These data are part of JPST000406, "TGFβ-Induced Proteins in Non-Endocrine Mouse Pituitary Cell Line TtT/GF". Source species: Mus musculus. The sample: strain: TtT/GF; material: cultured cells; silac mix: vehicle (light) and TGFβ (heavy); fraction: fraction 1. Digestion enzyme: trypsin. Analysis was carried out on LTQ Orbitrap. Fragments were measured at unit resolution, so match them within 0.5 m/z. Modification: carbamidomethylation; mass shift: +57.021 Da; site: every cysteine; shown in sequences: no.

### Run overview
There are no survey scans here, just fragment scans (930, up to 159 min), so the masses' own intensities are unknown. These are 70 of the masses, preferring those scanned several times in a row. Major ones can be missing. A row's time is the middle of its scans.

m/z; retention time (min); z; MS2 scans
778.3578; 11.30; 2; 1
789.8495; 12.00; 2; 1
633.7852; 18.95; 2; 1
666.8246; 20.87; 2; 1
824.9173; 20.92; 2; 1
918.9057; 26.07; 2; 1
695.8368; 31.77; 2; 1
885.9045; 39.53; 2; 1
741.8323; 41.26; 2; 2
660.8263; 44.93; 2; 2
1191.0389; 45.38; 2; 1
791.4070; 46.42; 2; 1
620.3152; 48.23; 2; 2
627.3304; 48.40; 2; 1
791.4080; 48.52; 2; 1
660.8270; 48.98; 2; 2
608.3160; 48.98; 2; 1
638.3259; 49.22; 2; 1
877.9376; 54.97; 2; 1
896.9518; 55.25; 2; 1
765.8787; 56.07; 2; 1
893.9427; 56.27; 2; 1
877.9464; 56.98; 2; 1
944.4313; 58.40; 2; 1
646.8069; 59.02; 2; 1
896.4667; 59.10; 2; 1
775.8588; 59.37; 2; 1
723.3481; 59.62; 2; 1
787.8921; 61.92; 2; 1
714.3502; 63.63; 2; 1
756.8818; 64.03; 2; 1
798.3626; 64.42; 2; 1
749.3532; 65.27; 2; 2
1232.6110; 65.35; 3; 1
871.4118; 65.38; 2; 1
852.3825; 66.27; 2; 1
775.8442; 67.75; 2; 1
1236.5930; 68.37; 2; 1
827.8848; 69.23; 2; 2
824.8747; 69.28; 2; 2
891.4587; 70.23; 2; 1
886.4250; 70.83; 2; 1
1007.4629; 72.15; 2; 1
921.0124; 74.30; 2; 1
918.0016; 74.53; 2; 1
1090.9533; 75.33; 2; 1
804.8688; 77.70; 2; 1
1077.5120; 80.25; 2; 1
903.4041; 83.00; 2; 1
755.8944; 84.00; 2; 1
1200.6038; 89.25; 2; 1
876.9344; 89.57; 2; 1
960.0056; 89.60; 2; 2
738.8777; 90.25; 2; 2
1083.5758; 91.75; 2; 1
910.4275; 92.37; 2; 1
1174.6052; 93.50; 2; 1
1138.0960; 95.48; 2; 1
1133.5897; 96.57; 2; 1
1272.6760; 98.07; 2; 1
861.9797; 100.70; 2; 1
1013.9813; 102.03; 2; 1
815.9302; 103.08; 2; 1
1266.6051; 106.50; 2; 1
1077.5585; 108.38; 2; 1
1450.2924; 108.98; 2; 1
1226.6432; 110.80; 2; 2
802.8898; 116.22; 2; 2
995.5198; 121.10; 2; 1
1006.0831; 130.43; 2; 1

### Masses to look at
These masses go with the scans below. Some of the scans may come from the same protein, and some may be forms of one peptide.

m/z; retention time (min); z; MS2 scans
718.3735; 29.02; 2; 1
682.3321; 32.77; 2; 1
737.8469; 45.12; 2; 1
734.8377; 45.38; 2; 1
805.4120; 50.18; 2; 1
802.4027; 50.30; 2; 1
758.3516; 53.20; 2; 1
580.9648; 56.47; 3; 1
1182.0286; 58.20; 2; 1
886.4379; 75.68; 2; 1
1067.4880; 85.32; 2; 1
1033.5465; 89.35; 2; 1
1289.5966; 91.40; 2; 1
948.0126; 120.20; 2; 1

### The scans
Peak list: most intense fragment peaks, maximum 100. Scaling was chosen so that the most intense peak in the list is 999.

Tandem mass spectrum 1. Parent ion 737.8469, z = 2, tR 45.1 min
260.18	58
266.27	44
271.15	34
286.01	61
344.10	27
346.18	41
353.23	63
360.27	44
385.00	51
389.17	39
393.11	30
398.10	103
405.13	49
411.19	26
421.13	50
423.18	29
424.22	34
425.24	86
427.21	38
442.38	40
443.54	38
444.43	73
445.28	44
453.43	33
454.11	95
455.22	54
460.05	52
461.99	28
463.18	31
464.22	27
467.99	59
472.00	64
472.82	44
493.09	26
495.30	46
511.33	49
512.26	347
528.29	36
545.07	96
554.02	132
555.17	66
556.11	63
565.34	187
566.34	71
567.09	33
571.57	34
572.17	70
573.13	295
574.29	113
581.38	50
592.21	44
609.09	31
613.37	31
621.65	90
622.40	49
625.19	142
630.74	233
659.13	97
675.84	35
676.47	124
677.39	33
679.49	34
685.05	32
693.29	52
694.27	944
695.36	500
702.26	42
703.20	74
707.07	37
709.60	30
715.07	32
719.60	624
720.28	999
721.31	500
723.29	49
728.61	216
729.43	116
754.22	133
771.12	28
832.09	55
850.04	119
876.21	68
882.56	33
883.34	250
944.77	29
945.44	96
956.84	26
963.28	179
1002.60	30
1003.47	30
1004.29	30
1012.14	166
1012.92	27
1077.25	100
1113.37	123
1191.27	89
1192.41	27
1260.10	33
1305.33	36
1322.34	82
Matched peaks:
* 398.10 = y3+ +NMK[Label:13C(6)]
* 512.26 = y4+ +N
* 625.19 = y5+ +I
* 754.22 = y6+ +E
* 883.34 = y7+ +E
* 1113.37 = y9+ +TE
* 630.74 = y10++ +F
* 463.18 = b4+
* 592.21 = b5+ +E
* 963.28 = b8+ +EEI
* 1077.25 = b9+ +N
* 1191.27 = b10+ +N
* 1322.34 = b11+ +M
* 621.65 = y10-H2O++
* 344.10 = b3-H2O+
* 703.20 = b6-H2O+
* 1305.33 = b11-NH3+
* 728.61 = precursor-H2O++
* 1192.41 = b10+ 13C
Best hit: VDFTEEEINNMK[Label:13C(6)] (99%)
Source protein: Ras GTPase-activating-like protein IQGAP1 (Iqgap1, Q9JKF1)

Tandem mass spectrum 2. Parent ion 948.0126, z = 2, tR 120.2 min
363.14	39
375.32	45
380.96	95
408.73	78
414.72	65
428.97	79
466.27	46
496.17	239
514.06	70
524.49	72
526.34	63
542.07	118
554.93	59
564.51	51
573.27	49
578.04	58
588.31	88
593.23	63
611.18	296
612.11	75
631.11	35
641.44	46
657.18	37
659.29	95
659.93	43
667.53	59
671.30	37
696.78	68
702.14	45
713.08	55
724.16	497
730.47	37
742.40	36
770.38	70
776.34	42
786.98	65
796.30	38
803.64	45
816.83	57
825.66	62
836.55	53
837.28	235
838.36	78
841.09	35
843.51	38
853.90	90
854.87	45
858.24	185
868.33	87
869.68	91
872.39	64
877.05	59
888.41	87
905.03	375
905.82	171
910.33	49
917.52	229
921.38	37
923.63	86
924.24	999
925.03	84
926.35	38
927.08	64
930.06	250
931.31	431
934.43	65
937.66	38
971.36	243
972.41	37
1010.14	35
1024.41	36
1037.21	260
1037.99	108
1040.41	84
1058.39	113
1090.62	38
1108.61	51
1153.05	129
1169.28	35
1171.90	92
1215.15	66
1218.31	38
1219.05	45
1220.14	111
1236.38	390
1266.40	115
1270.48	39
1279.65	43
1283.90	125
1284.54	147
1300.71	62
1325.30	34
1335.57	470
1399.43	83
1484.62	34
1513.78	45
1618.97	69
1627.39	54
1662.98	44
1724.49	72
Matched peaks:
* 380.96 = y3+ +LDK[Label:13C(6)]
* 496.17 = y4+ +D
* 611.18 = y5+ +D
* 724.16 = y6+ +L
* 837.28 = y7+ +L
* 924.24 = y8+ +S
* 1037.21 = y9+ +I
* 1236.38 = y11+ +QA
* 1335.57 = y12+ +V
* 659.29 = b6+
* 858.24 = b8+ +QA
* 971.36 = b9+ +I
* 1058.39 = b10+ +S
* 1284.54 = b12+ +LL
* 1399.43 = b13+ +D
* 363.14 = y3-H2O+
* 428.97 = b4-H2O+
* 542.07 = b5-H2O+
* 770.38 = b7-NH3+
* 1040.41 = b10-H2O+
* 1266.40 = b12-H2O+
* 631.11 = a6+
* 612.11 = y5+ 13C
* 838.36 = y7+ 13C
* 972.41 = b9+ 13C
Best hit: VDTMIVQAISLLDDLDK[Label:13C(6)] (99%)
Source protein: Nucleolar protein 58 (Nop58, Q6DFW4)

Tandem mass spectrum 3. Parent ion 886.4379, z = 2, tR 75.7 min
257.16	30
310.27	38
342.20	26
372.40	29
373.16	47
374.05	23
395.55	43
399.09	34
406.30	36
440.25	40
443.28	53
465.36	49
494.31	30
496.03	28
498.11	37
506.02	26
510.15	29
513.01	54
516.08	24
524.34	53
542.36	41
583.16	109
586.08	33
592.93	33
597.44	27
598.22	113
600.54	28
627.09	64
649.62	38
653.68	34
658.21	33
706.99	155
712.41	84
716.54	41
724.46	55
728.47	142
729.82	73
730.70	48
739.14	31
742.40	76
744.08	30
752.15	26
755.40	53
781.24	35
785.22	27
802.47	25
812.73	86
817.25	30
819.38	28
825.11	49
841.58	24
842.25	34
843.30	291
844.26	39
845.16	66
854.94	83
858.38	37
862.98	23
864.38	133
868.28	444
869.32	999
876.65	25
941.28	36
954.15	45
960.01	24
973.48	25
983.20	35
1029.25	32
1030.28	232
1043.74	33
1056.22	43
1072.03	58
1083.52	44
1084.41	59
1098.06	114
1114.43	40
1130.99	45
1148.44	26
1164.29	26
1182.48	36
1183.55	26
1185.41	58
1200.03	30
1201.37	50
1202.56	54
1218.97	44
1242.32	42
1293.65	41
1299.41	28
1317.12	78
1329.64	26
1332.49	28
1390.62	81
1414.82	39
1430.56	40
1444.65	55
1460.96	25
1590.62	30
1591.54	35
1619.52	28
Matched peaks:
* 440.25 = y4+
* 845.16 = y7+ +EEF
* 1030.28 = y9+ +GQ
* 1430.56 = y13+
* 342.20 = b3+ +LDI
* 742.40 = b7+
* 1056.22 = b10+ +GQE
* 1332.49 = b12+ +EF
* 1591.54 = b15+ +GAM
* 1084.41 = y10-NH3+
* 1299.41 = y12-H2O+
* 706.99 = y13-H2O++
* 781.24 = b8-H2O+
Best hit: LDILDTAGQEEFGAMR[Label:13C(6)] (99%)
Source protein: Ras-related protein R-Ras2 (Rras2, P62071) (or a close relative)

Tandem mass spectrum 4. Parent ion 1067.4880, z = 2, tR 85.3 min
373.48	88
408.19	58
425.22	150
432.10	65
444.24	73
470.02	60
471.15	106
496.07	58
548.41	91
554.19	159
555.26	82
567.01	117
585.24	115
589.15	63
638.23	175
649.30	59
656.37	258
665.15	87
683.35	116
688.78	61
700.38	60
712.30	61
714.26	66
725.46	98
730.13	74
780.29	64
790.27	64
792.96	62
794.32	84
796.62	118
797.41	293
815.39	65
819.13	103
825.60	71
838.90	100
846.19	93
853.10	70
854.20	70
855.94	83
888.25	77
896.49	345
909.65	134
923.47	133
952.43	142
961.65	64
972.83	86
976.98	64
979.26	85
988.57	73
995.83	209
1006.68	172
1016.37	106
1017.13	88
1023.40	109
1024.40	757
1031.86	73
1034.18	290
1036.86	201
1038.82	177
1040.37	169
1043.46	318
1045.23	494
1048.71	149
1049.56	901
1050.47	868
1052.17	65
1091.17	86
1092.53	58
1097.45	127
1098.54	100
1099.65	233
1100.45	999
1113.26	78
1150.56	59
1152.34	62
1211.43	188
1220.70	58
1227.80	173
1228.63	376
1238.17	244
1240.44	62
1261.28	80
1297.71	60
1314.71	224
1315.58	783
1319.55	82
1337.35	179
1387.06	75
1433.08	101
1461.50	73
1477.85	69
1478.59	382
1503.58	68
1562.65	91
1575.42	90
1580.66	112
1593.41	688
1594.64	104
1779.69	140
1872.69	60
Matched peaks:
* 425.22 = y3+ +MIR[Label:13C(6)]
* 554.19 = y4+ +E
* 683.35 = y5+ +E
* 797.41 = y6+ +N
* 896.49 = y7+ +V
* 1043.46 = y8+ +F
* 1100.45 = y9+ +G
* 1228.63 = y10+ +Q
* 1315.58 = y11+ +S
* 1478.59 = y12+ +Y
* 1593.41 = y13+ +D
* 1779.69 = y14+ +W
* 1031.86 = y17++ +PDA
* 656.37 = b6+
* 819.13 = b7+ +Y
* 1034.18 = b9+ +SQ
* 1091.17 = b10+ +G
* 1337.35 = b12+ +FV
* 1580.66 = b14+ +NE
* 408.19 = y3-NH3+
* 780.29 = y6-NH3+
* 1211.43 = y10-NH3+
* 1297.71 = y11-H2O+
* 649.30 = y11-H2O++
* 1461.50 = y12-NH3+
* 638.23 = b6-H2O+
* 888.25 = b8-H2O+
* 1016.37 = b9-H2O+
* 1319.55 = b12-H2O+
* 1562.65 = b14-H2O+
Best hit: APDAWDYSQGFVNEEMIR[Label:13C(6)] (99%)
Source protein: NADH-cytochrome b5 reductase 3 (Cyb5r3, Q9DCN2)

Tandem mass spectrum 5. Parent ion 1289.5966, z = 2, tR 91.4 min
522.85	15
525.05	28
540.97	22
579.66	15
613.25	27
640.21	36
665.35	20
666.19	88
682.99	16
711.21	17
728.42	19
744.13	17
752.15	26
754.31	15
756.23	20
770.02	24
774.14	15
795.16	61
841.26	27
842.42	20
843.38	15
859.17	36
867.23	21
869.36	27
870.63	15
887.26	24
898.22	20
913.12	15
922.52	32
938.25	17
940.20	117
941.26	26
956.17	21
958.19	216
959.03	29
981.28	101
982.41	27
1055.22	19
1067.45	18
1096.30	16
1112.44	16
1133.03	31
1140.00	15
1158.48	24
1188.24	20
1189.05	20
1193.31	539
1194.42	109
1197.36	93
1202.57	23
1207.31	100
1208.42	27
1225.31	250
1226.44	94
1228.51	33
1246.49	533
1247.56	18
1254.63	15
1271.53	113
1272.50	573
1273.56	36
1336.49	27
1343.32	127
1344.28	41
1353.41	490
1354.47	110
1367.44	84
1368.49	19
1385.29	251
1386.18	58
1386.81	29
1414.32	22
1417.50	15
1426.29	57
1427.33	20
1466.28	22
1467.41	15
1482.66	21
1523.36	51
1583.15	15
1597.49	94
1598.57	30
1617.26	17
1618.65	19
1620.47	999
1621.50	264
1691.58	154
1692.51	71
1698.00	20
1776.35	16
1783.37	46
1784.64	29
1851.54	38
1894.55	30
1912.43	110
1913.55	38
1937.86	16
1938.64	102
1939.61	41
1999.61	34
Matched peaks:
* 666.19 = y5+
* 795.16 = y6+ +E
* 981.28 = y7+ +W
* 1096.30 = y8+ +D
* 1193.31 = y9+ +P
* 1353.41 = y10+ +C
* 1466.28 = y11+ +L
* 1523.36 = y12+ +G
* 1620.47 = y13+ +P
* 1691.58 = y14+ +A
* 1851.54 = y15+ +C
* 1938.64 = y16+ +S
* 525.05 = b6+
* 640.21 = b7+ +D
* 887.26 = b9+ +SC
* 958.19 = b10+ +A
* 1225.31 = b13+ +PGL
* 1385.29 = b14+ +C
* 1482.66 = b15+ +P
* 1597.49 = b16+ +D
* 1912.43 = b18+ +WE
* 1999.61 = b19+ +S
* 869.36 = b9-H2O+
* 940.20 = b10-H2O+
* 1207.31 = b13-H2O+
* 1367.44 = b14-H2O+
* 1894.55 = b18-H2O+
* 859.17 = a9+
* 1197.36 = y21++ or a13+
* 941.26 = b10-H2O+ 13C
* 959.03 = b10+ 13C
* 982.41 = y7+ 13C
* 1194.42 = y9+ 13C
* 1208.42 = b13-H2O+ 13C
* 1226.44 = b13+ 13C
* 1354.47 = y10+ 13C
* 1368.49 = b14-H2O+ 13C
* 1386.18 = b14+ 13C
* 1467.41 = y11+ 13C
* 1598.57 = b16+ 13C
* 1621.50 = y13+ 13C
* 1692.51 = y14+ 13C
* 1913.55 = b18+ 13C
* 1939.61 = y16+ 13C
Best hit: ALGALVDSCAPGLCPDWESWDPR[Label:13C(6)] (99%)
Source protein: Filamin-B (Flnb, Q80X90)

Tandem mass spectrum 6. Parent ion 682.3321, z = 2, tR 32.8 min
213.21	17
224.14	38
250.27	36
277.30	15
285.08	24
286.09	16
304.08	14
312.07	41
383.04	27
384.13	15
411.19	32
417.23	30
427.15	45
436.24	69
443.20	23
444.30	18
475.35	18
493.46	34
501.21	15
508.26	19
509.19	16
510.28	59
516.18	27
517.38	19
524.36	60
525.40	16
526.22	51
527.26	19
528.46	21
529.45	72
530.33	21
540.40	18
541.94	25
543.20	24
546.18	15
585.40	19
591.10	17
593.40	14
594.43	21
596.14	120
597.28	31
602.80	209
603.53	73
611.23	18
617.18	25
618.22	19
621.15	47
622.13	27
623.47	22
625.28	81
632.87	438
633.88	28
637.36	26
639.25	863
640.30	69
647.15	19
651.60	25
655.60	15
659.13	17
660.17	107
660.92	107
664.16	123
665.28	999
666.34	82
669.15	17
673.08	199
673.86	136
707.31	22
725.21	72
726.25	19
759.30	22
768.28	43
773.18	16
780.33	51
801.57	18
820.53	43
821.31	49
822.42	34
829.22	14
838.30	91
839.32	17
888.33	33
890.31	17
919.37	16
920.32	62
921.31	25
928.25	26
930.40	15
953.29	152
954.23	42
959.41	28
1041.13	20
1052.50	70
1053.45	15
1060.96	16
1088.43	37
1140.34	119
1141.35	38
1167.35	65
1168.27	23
Matched peaks:
* 224.14 = y2+ +AK[Label:13C(6)]
* 436.24 = y4+ +PD
* 596.14 = y5+ +C
* 725.21 = y6+ +E
* 838.30 = y7+ +L
* 953.29 = y8+ +D
* 1052.50 = y9+ +V
* 1167.35 = y10+ +D
* 632.87 = y11++ +P
* 312.07 = b3+ +VPD
* 411.19 = b4+ +V
* 526.22 = b5+ +D
* 639.25 = b6+ +L
* 768.28 = b7+ +E
* 928.25 = b8+ +C
* 1140.34 = b10+ +PD
* 821.31 = y7-NH3+
* 621.15 = b6-H2O+
* 383.04 = a4+
* 673.08 = precursor-H2O++
* 527.26 = b5+ 13C
* 597.28 = y5+ 13C
* 640.30 = b6+ 13C
* 726.25 = y6+ 13C
* 839.32 = y7+ 13C
* 954.23 = y8+ 13C
* 1053.45 = y9+ 13C
* 1141.35 = b10+ 13C
* 1168.27 = y10+ 13C
Best hit: VPDVDLECPDAK[Label:13C(6)] (99%)
Source protein: AHNAK nucleoprotein (Ahnak, E9Q616)

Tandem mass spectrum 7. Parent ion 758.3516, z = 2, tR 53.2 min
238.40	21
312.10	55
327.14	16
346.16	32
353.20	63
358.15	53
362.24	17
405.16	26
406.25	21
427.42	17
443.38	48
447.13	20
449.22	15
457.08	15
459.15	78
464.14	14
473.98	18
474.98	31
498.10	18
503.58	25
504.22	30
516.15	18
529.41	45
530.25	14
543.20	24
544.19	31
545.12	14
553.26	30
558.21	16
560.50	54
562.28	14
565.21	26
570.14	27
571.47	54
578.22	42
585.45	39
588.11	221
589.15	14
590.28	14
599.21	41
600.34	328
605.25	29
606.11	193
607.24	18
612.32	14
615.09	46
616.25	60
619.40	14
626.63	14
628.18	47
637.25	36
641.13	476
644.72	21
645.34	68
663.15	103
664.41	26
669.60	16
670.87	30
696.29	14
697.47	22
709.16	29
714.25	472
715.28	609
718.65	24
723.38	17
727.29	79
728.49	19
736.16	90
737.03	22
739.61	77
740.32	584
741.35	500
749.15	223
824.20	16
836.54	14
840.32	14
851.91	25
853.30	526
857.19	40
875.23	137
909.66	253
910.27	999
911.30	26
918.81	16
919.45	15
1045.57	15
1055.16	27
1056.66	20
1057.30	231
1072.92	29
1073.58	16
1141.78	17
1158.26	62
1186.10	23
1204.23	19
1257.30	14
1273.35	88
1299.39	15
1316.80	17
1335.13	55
Matched peaks:
* 312.10 = y2+ +MR[Label:13C(6)]
* 544.19 = y4+ +TM
* 641.13 = y5+ +P
* 853.30 = y7+ +PD
* 910.27 = y8+ +G
* 1057.30 = y9+ +F
* 1273.35 = y11+ +DT
* 637.25 = y11++
* 358.15 = b3+ +LED
* 459.15 = b4+ +T
* 606.11 = b5+ +F
* 663.15 = b6+ +G
* 875.23 = b8+ +PD
* 588.11 = b5-H2O+
* 857.19 = b8-H2O+
* 578.22 = a5+
* 749.15 = precursor-H2O++
* 545.12 = y4+ 13C
* 589.15 = b5-H2O+ 13C
* 607.24 = b5+ 13C
* 911.30 = y8+ 13C
Best hit: LEDTFGPDPTMMR[Label:13C(6)] (99%)
Source protein: CCN family member 2 (Ccn2, P29268)

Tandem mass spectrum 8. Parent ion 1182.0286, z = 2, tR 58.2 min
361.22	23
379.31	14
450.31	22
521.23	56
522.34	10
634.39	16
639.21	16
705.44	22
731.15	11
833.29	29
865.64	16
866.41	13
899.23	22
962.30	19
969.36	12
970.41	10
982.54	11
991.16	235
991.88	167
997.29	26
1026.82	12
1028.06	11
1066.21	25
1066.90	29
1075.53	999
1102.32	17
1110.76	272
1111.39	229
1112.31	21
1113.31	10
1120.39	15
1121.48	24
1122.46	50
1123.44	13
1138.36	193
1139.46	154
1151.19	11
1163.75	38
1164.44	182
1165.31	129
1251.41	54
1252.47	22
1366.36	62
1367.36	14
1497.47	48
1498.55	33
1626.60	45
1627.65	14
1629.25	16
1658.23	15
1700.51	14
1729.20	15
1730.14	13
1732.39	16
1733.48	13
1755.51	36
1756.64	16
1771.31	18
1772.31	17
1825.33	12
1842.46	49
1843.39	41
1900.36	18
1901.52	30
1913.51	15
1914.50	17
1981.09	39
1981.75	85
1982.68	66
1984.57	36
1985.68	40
Matched peaks:
* 450.31 = y4+
* 521.23 = y5+ +A
* 705.44 = y7+ +AL
* 833.29 = y8+ +Q
* 1122.46 = y10+ +CE
* 1251.41 = y11+ +E
* 1366.36 = y12+ +D
* 1497.47 = y13+ +M
* 1626.60 = y14+ +E
* 1755.51 = y15+ +E
* 1981.75 = y17+ +PE
* 991.16 = y17++
* 1075.53 = y19++ +PA
* 1110.76 = y20++ +A
* 997.29 = b10+
* 1842.46 = b17+
* 1984.57 = b19+ +AA
* 361.22 = y3-H2O+
* 1066.21 = y19-H2O++
* 522.34 = y5+ 13C
* 1123.44 = y10+ 13C
* 1252.47 = y11+ 13C
* 1367.36 = y12+ 13C
* 1498.55 = y13+ 13C
* 1627.65 = y14+ 13C
* 1756.64 = y15+ 13C
* 1843.39 = b17+ 13C
* 1982.68 = y17+ 13C
* 1985.68 = b19+ 13C
Best hit: AAAPAPEEEMDECEQALAAEPK[Label:13C(6)] (99%)
Source protein: Elongation factor 1-gamma (Eef1g, Q9D8N0)

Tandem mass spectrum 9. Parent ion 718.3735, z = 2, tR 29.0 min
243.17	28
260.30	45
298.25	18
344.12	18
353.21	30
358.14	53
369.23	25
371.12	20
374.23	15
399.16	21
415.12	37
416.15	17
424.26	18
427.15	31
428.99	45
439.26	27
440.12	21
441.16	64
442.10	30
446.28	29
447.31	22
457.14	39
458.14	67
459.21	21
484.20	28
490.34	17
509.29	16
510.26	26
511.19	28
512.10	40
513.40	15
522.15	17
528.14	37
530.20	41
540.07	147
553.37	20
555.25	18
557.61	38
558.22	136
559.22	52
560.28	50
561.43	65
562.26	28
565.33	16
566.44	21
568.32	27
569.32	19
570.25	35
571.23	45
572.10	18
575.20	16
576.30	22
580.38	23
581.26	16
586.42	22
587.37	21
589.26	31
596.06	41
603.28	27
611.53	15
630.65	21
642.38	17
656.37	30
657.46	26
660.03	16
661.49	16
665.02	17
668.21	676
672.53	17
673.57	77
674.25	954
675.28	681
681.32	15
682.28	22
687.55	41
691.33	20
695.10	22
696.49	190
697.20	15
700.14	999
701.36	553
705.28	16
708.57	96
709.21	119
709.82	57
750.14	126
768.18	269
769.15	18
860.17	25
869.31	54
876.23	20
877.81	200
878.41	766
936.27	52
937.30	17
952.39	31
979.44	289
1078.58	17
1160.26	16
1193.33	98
Matched peaks:
* 369.23 = y3+ +STR[Label:13C(6)]
* 484.20 = y4+ +D
* 571.23 = y5+ +S
* 668.21 = y6+ +P
* 878.41 = y8+ +PI
* 979.44 = y9+ +T
* 243.17 = b2+ +IE
* 358.14 = b3+ +D
* 457.14 = b4+ +V
* 558.22 = b5+ +T
* 768.18 = b7+ +PI
* 952.39 = b9+ +PS
* 530.20 = a5+
* 540.07 = y10++ or b5-H2O+
* 709.21 = precursor-H2O++
* 559.22 = b5+ 13C
* 572.10 = y5+ 13C
* 769.15 = b7+ 13C
Best hit: IEDVTPIPSDSTR[Label:13C(6)] (99%)
Source protein: Small ribosomal subunit protein uS11 (Rps14, P62264)

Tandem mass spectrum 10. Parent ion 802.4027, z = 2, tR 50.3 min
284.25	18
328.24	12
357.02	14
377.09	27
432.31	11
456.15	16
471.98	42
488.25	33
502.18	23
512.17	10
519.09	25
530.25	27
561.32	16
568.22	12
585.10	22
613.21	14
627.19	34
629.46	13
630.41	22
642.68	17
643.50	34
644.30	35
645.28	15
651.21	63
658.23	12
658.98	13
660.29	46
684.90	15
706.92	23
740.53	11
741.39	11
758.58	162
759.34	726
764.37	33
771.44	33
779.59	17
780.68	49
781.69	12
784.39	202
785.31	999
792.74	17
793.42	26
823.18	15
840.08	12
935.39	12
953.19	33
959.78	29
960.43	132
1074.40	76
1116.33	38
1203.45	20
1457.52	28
Matched peaks:
* 488.25 = y5+
* 651.21 = y6+ +Y
* 764.37 = y7+ +L
* 960.43 = y9+ +PV
* 1074.40 = y10+ +N
* 1203.45 = y11+ +E
* 530.25 = b5+
* 644.30 = b6+ +N
* 953.19 = b9+ +PVL
* 1116.33 = b10+ +Y
* 1457.52 = b14+
* 627.19 = b6-NH3+
* 502.18 = a5+
* 793.42 = precursor-H2O++
* 645.28 = b6+ 13C
Best hit: DGDLENPVLYNGAVK (99%)
Source protein: Endoplasmic reticulum resident protein 29 (Erp29, P57759)

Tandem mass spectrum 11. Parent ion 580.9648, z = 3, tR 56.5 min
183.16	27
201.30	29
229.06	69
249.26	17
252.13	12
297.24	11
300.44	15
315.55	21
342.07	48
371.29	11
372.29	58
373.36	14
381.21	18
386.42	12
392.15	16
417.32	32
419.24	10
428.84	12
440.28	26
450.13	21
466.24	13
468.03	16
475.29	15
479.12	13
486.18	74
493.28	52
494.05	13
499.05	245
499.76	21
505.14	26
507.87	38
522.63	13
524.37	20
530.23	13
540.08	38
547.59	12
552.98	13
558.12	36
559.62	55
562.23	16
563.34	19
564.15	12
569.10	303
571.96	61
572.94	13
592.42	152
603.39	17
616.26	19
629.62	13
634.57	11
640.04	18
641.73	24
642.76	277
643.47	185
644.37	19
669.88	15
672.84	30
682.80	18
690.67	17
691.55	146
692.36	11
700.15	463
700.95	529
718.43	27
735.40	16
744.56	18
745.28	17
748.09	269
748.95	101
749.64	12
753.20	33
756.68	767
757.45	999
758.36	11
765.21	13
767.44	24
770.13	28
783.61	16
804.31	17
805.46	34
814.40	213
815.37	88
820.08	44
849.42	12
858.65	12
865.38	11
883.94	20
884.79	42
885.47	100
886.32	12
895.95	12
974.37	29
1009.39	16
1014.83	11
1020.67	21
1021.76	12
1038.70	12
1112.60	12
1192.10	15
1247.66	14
Matched peaks:
* 493.28 = y5+
* 315.55 = y6++ +H
* 372.29 = y7++ +I
* 486.18 = y9++ +ID
* 592.42 = y11++ +PD
* 642.76 = y12++ +T
* 700.15 = y13++ +D
* 756.68 = y14++ +I
* 505.14 = y14+++
* 814.40 = y15++ +D
* 229.06 = b2+ +LD
* 342.07 = b3+ +I
* 558.12 = b5+ +DT
* 770.13 = b7+ +PD
* 499.76 = b9++ +ID
* 691.55 = y13-H2O++
* 748.09 = y14-H2O++
* 805.46 = y15-H2O++
Best hit: LDIDTPDIDIHGPEGK[Label:13C(6)] (99%)
Source protein: AHNAK nucleoprotein (Ahnak, E9Q616)

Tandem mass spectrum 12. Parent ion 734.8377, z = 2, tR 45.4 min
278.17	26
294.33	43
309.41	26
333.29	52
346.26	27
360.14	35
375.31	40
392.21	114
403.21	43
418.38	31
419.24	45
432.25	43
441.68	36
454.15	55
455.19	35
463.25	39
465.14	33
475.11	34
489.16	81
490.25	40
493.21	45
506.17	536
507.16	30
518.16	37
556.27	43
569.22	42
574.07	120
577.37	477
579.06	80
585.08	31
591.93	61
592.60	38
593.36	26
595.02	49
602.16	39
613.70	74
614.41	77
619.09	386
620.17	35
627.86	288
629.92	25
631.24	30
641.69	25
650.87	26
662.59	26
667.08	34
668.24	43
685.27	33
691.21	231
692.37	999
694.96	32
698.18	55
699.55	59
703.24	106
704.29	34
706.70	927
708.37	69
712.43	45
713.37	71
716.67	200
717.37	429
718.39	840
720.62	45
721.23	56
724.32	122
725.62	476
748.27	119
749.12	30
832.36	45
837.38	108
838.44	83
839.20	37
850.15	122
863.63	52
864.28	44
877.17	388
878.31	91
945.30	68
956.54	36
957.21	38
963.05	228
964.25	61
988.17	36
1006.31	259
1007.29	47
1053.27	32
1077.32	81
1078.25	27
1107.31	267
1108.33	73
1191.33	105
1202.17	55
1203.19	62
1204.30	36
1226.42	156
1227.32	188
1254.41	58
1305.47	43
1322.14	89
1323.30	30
Against scan 1, the neutral mass is about 6.02 Da lighter. Recurring here: scan 1's b8+, b9+, b10+ and b11+. Shifted by that mass: scan 1's y3+ to 392.21, y4+ to 506.17, y5+ to 619.09, y6+ to 748.27, y7+ to 877.17.
Matched peaks:
* 278.17 = y2+ +MK
* 392.21 = y3+ +N
* 506.17 = y4+ +N
* 619.09 = y5+ +I
* 748.27 = y6+ +E
* 877.17 = y7+ +E
* 1006.31 = y8+ +E
* 1107.31 = y9+ +T
* 1254.41 = y10+ +F
* 627.86 = y10++
* 721.23 = b6+
* 850.15 = b7+ +E
* 963.05 = b8+ +I
* 1077.32 = b9+ +N
* 1191.33 = b10+ +N
* 1322.14 = b11+ +M
* 489.16 = y4-NH3+
* 602.16 = y5-NH3+
* 988.17 = y8-H2O+
* 574.07 = b5-H2O+
* 703.24 = b6-H2O+
* 945.30 = b8-H2O+
* 725.62 = precursor-H2O++
* 507.16 = y4+ 13C
* 620.17 = y5+ 13C
* 704.29 = b6-H2O+ 13C
* 749.12 = y6+ 13C
* 878.31 = y7+ 13C
* 1007.29 = y8+ 13C
* 1078.25 = b9+ 13C
* 1108.33 = y9+ 13C
* 1323.30 = b11+ 13C
Best hit: VDFTEEEINNMK (99%)
Source protein: Ras GTPase-activating-like protein IQGAP1 (Iqgap1, Q9JKF1)

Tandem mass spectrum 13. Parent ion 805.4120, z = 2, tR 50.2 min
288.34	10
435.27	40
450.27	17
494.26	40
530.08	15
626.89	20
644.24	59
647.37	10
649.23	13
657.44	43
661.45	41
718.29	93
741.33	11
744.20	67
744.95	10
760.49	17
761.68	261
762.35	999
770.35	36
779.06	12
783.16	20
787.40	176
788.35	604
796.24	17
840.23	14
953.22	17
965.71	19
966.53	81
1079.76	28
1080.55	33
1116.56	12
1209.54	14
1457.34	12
Compared with scan 10, the neutral mass is about 6.02 Da heavier. The peaks in common include scan 10's b6+. Shifted by that mass: scan 10's y5+ to 494.26, y6+ to 657.44, y7+ to 770.35, y9+ to 966.53, y10+ to 1080.55.
Matched peaks:
* 494.26 = y5+
* 657.44 = y6+ +Y
* 770.35 = y7+ +L
* 435.27 = y8++ +V
* 966.53 = y9+ +P
* 1080.55 = y10+ +N
* 644.24 = b6+
* 741.33 = b7+ +P
Best hit: DGDLENPVLYNGAVK[Label:13C(6)] (90%)
Source protein: Endoplasmic reticulum resident protein 29 (Erp29, P57759)

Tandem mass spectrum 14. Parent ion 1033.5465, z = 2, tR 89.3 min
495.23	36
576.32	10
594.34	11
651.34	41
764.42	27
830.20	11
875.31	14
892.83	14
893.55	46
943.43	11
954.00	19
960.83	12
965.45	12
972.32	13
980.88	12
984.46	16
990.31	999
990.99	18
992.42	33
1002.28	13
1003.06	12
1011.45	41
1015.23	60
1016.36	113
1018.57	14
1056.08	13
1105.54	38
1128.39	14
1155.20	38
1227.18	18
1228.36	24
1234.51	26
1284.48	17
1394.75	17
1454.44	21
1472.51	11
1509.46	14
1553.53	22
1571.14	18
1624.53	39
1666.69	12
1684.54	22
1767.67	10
Matched peaks:
* 495.23 = y4+
* 764.42 = y7+ +GLV
* 893.55 = y8+ +E
* 992.42 = y9+ +V
* 1105.54 = y10+ +L
* 1234.51 = y11+ +E
* 1624.53 = y14+ +DDC
* 1684.54 = b16+
* 1155.20 = b11-H2O+
* 1454.44 = b14-H2O+
* 1553.53 = b15-H2O+
Best hit: LGGTIDDCELVEGLVLTQK[Label:13C(6)] (99%)
Source protein: T-complex protein 1 subunit delta (Cct4, P80315)

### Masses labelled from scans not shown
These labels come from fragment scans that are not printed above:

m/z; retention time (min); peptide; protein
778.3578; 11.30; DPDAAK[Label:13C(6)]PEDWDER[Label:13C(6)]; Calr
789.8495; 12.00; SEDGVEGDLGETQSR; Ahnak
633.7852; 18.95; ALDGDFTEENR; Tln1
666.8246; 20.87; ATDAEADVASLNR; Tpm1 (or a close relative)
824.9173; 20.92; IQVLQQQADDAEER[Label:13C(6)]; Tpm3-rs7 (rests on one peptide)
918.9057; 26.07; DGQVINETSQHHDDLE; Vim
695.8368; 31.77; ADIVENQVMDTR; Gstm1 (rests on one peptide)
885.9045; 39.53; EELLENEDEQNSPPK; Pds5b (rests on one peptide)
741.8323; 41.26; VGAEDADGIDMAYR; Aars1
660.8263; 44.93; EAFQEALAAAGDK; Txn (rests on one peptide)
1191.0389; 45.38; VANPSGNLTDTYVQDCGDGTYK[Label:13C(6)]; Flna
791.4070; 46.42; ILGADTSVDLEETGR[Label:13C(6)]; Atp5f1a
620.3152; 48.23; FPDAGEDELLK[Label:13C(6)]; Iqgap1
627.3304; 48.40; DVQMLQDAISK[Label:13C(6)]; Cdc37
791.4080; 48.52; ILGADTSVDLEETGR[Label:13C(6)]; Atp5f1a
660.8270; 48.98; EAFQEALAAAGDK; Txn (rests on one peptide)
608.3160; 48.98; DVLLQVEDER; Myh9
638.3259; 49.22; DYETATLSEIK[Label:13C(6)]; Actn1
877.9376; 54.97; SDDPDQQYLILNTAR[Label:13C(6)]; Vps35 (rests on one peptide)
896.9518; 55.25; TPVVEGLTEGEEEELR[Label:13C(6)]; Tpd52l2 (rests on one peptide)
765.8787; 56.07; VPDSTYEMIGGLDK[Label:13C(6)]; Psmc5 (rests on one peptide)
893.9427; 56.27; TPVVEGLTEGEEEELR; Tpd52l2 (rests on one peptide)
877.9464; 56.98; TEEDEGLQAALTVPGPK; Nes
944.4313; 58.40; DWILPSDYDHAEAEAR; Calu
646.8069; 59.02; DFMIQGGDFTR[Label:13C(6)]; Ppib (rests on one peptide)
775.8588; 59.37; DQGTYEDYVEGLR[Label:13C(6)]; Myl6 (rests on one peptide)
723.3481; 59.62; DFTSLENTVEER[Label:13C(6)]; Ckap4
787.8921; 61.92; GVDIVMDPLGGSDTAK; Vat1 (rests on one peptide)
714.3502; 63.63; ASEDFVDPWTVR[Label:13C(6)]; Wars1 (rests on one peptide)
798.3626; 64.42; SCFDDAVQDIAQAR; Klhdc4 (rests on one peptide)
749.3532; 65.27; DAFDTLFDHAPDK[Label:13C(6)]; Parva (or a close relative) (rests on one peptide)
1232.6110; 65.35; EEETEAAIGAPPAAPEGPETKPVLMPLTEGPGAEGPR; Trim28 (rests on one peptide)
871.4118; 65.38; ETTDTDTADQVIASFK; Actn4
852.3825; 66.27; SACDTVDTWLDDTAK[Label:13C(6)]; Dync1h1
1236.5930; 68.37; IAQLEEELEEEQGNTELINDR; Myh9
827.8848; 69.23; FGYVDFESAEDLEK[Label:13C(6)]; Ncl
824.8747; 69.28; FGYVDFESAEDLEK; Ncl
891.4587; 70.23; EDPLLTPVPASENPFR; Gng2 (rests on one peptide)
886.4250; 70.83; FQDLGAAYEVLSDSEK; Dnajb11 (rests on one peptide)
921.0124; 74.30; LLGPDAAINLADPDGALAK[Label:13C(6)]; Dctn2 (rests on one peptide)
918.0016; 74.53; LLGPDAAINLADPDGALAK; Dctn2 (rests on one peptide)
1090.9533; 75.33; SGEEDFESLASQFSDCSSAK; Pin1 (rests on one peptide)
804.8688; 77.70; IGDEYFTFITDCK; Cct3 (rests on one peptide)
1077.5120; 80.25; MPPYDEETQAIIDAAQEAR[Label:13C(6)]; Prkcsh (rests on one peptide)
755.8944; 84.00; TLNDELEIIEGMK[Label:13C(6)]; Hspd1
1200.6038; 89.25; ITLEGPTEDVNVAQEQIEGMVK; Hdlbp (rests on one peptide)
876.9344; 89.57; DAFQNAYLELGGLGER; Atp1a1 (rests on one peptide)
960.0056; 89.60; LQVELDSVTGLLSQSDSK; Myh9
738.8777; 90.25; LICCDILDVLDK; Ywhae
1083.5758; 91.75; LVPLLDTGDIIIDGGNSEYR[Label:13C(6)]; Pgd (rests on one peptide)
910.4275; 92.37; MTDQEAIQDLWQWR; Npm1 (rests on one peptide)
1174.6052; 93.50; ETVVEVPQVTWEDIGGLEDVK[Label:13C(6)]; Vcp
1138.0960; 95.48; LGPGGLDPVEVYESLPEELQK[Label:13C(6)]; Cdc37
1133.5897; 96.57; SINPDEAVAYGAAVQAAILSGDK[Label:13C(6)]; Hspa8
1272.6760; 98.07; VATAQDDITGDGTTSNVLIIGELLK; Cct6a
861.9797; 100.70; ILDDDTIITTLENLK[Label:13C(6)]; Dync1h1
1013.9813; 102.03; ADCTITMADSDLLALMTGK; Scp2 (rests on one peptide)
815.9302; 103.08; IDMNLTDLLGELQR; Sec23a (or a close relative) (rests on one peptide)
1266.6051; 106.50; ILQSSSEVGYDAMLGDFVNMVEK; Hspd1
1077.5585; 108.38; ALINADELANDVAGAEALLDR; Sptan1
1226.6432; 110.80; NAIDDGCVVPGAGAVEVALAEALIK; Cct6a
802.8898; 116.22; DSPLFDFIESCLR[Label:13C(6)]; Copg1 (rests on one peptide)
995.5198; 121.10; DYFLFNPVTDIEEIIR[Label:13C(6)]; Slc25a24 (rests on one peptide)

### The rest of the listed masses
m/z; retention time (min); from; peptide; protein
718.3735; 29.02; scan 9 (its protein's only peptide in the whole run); IEDVTPIPSDSTR[Label:13C(6)]; Rps14 (rests on one peptide)
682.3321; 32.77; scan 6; VPDVDLECPDAK[Label:13C(6)]; Ahnak
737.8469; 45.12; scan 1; VDFTEEEINNMK[Label:13C(6)]; Iqgap1
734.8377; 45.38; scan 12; VDFTEEEINNMK; Iqgap1
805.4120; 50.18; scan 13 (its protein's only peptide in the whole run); DGDLENPVLYNGAVK[Label:13C(6)]; Erp29 (rests on one peptide)
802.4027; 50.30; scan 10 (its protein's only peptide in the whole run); DGDLENPVLYNGAVK; Erp29 (rests on one peptide)
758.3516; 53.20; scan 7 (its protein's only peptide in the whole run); LEDTFGPDPTMMR[Label:13C(6)]; Ccn2 (rests on one peptide)
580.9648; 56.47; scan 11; LDIDTPDIDIHGPEGK[Label:13C(6)]; Ahnak
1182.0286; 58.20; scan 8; AAAPAPEEEMDECEQALAAEPK[Label:13C(6)]; Eef1g
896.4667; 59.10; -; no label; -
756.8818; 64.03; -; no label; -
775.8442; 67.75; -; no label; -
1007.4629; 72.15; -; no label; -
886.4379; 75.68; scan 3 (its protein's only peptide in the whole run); LDILDTAGQEEFGAMR[Label:13C(6)]; Rras2 (or a close relative) (rests on one peptide)
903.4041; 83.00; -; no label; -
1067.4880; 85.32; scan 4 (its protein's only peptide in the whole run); APDAWDYSQGFVNEEMIR[Label:13C(6)]; Cyb5r3 (rests on one peptide)
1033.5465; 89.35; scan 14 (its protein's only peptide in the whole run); LGGTIDDCELVEGLVLTQK[Label:13C(6)]; Cct4 (rests on one peptide)
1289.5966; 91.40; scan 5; ALGALVDSCAPGLCPDWESWDPR[Label:13C(6)]; Flnb
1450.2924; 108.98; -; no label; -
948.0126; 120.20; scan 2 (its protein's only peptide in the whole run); VDTMIVQAISLLDDLDK[Label:13C(6)]; Nop58 (rests on one peptide)
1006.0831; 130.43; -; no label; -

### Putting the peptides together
- Scans 6 and 11: 2 peptides of AHNAK nucleoprotein (Ahnak, E9Q616). These scans cover residues 1938-1949 and 4338-4353 of its 5656 residues.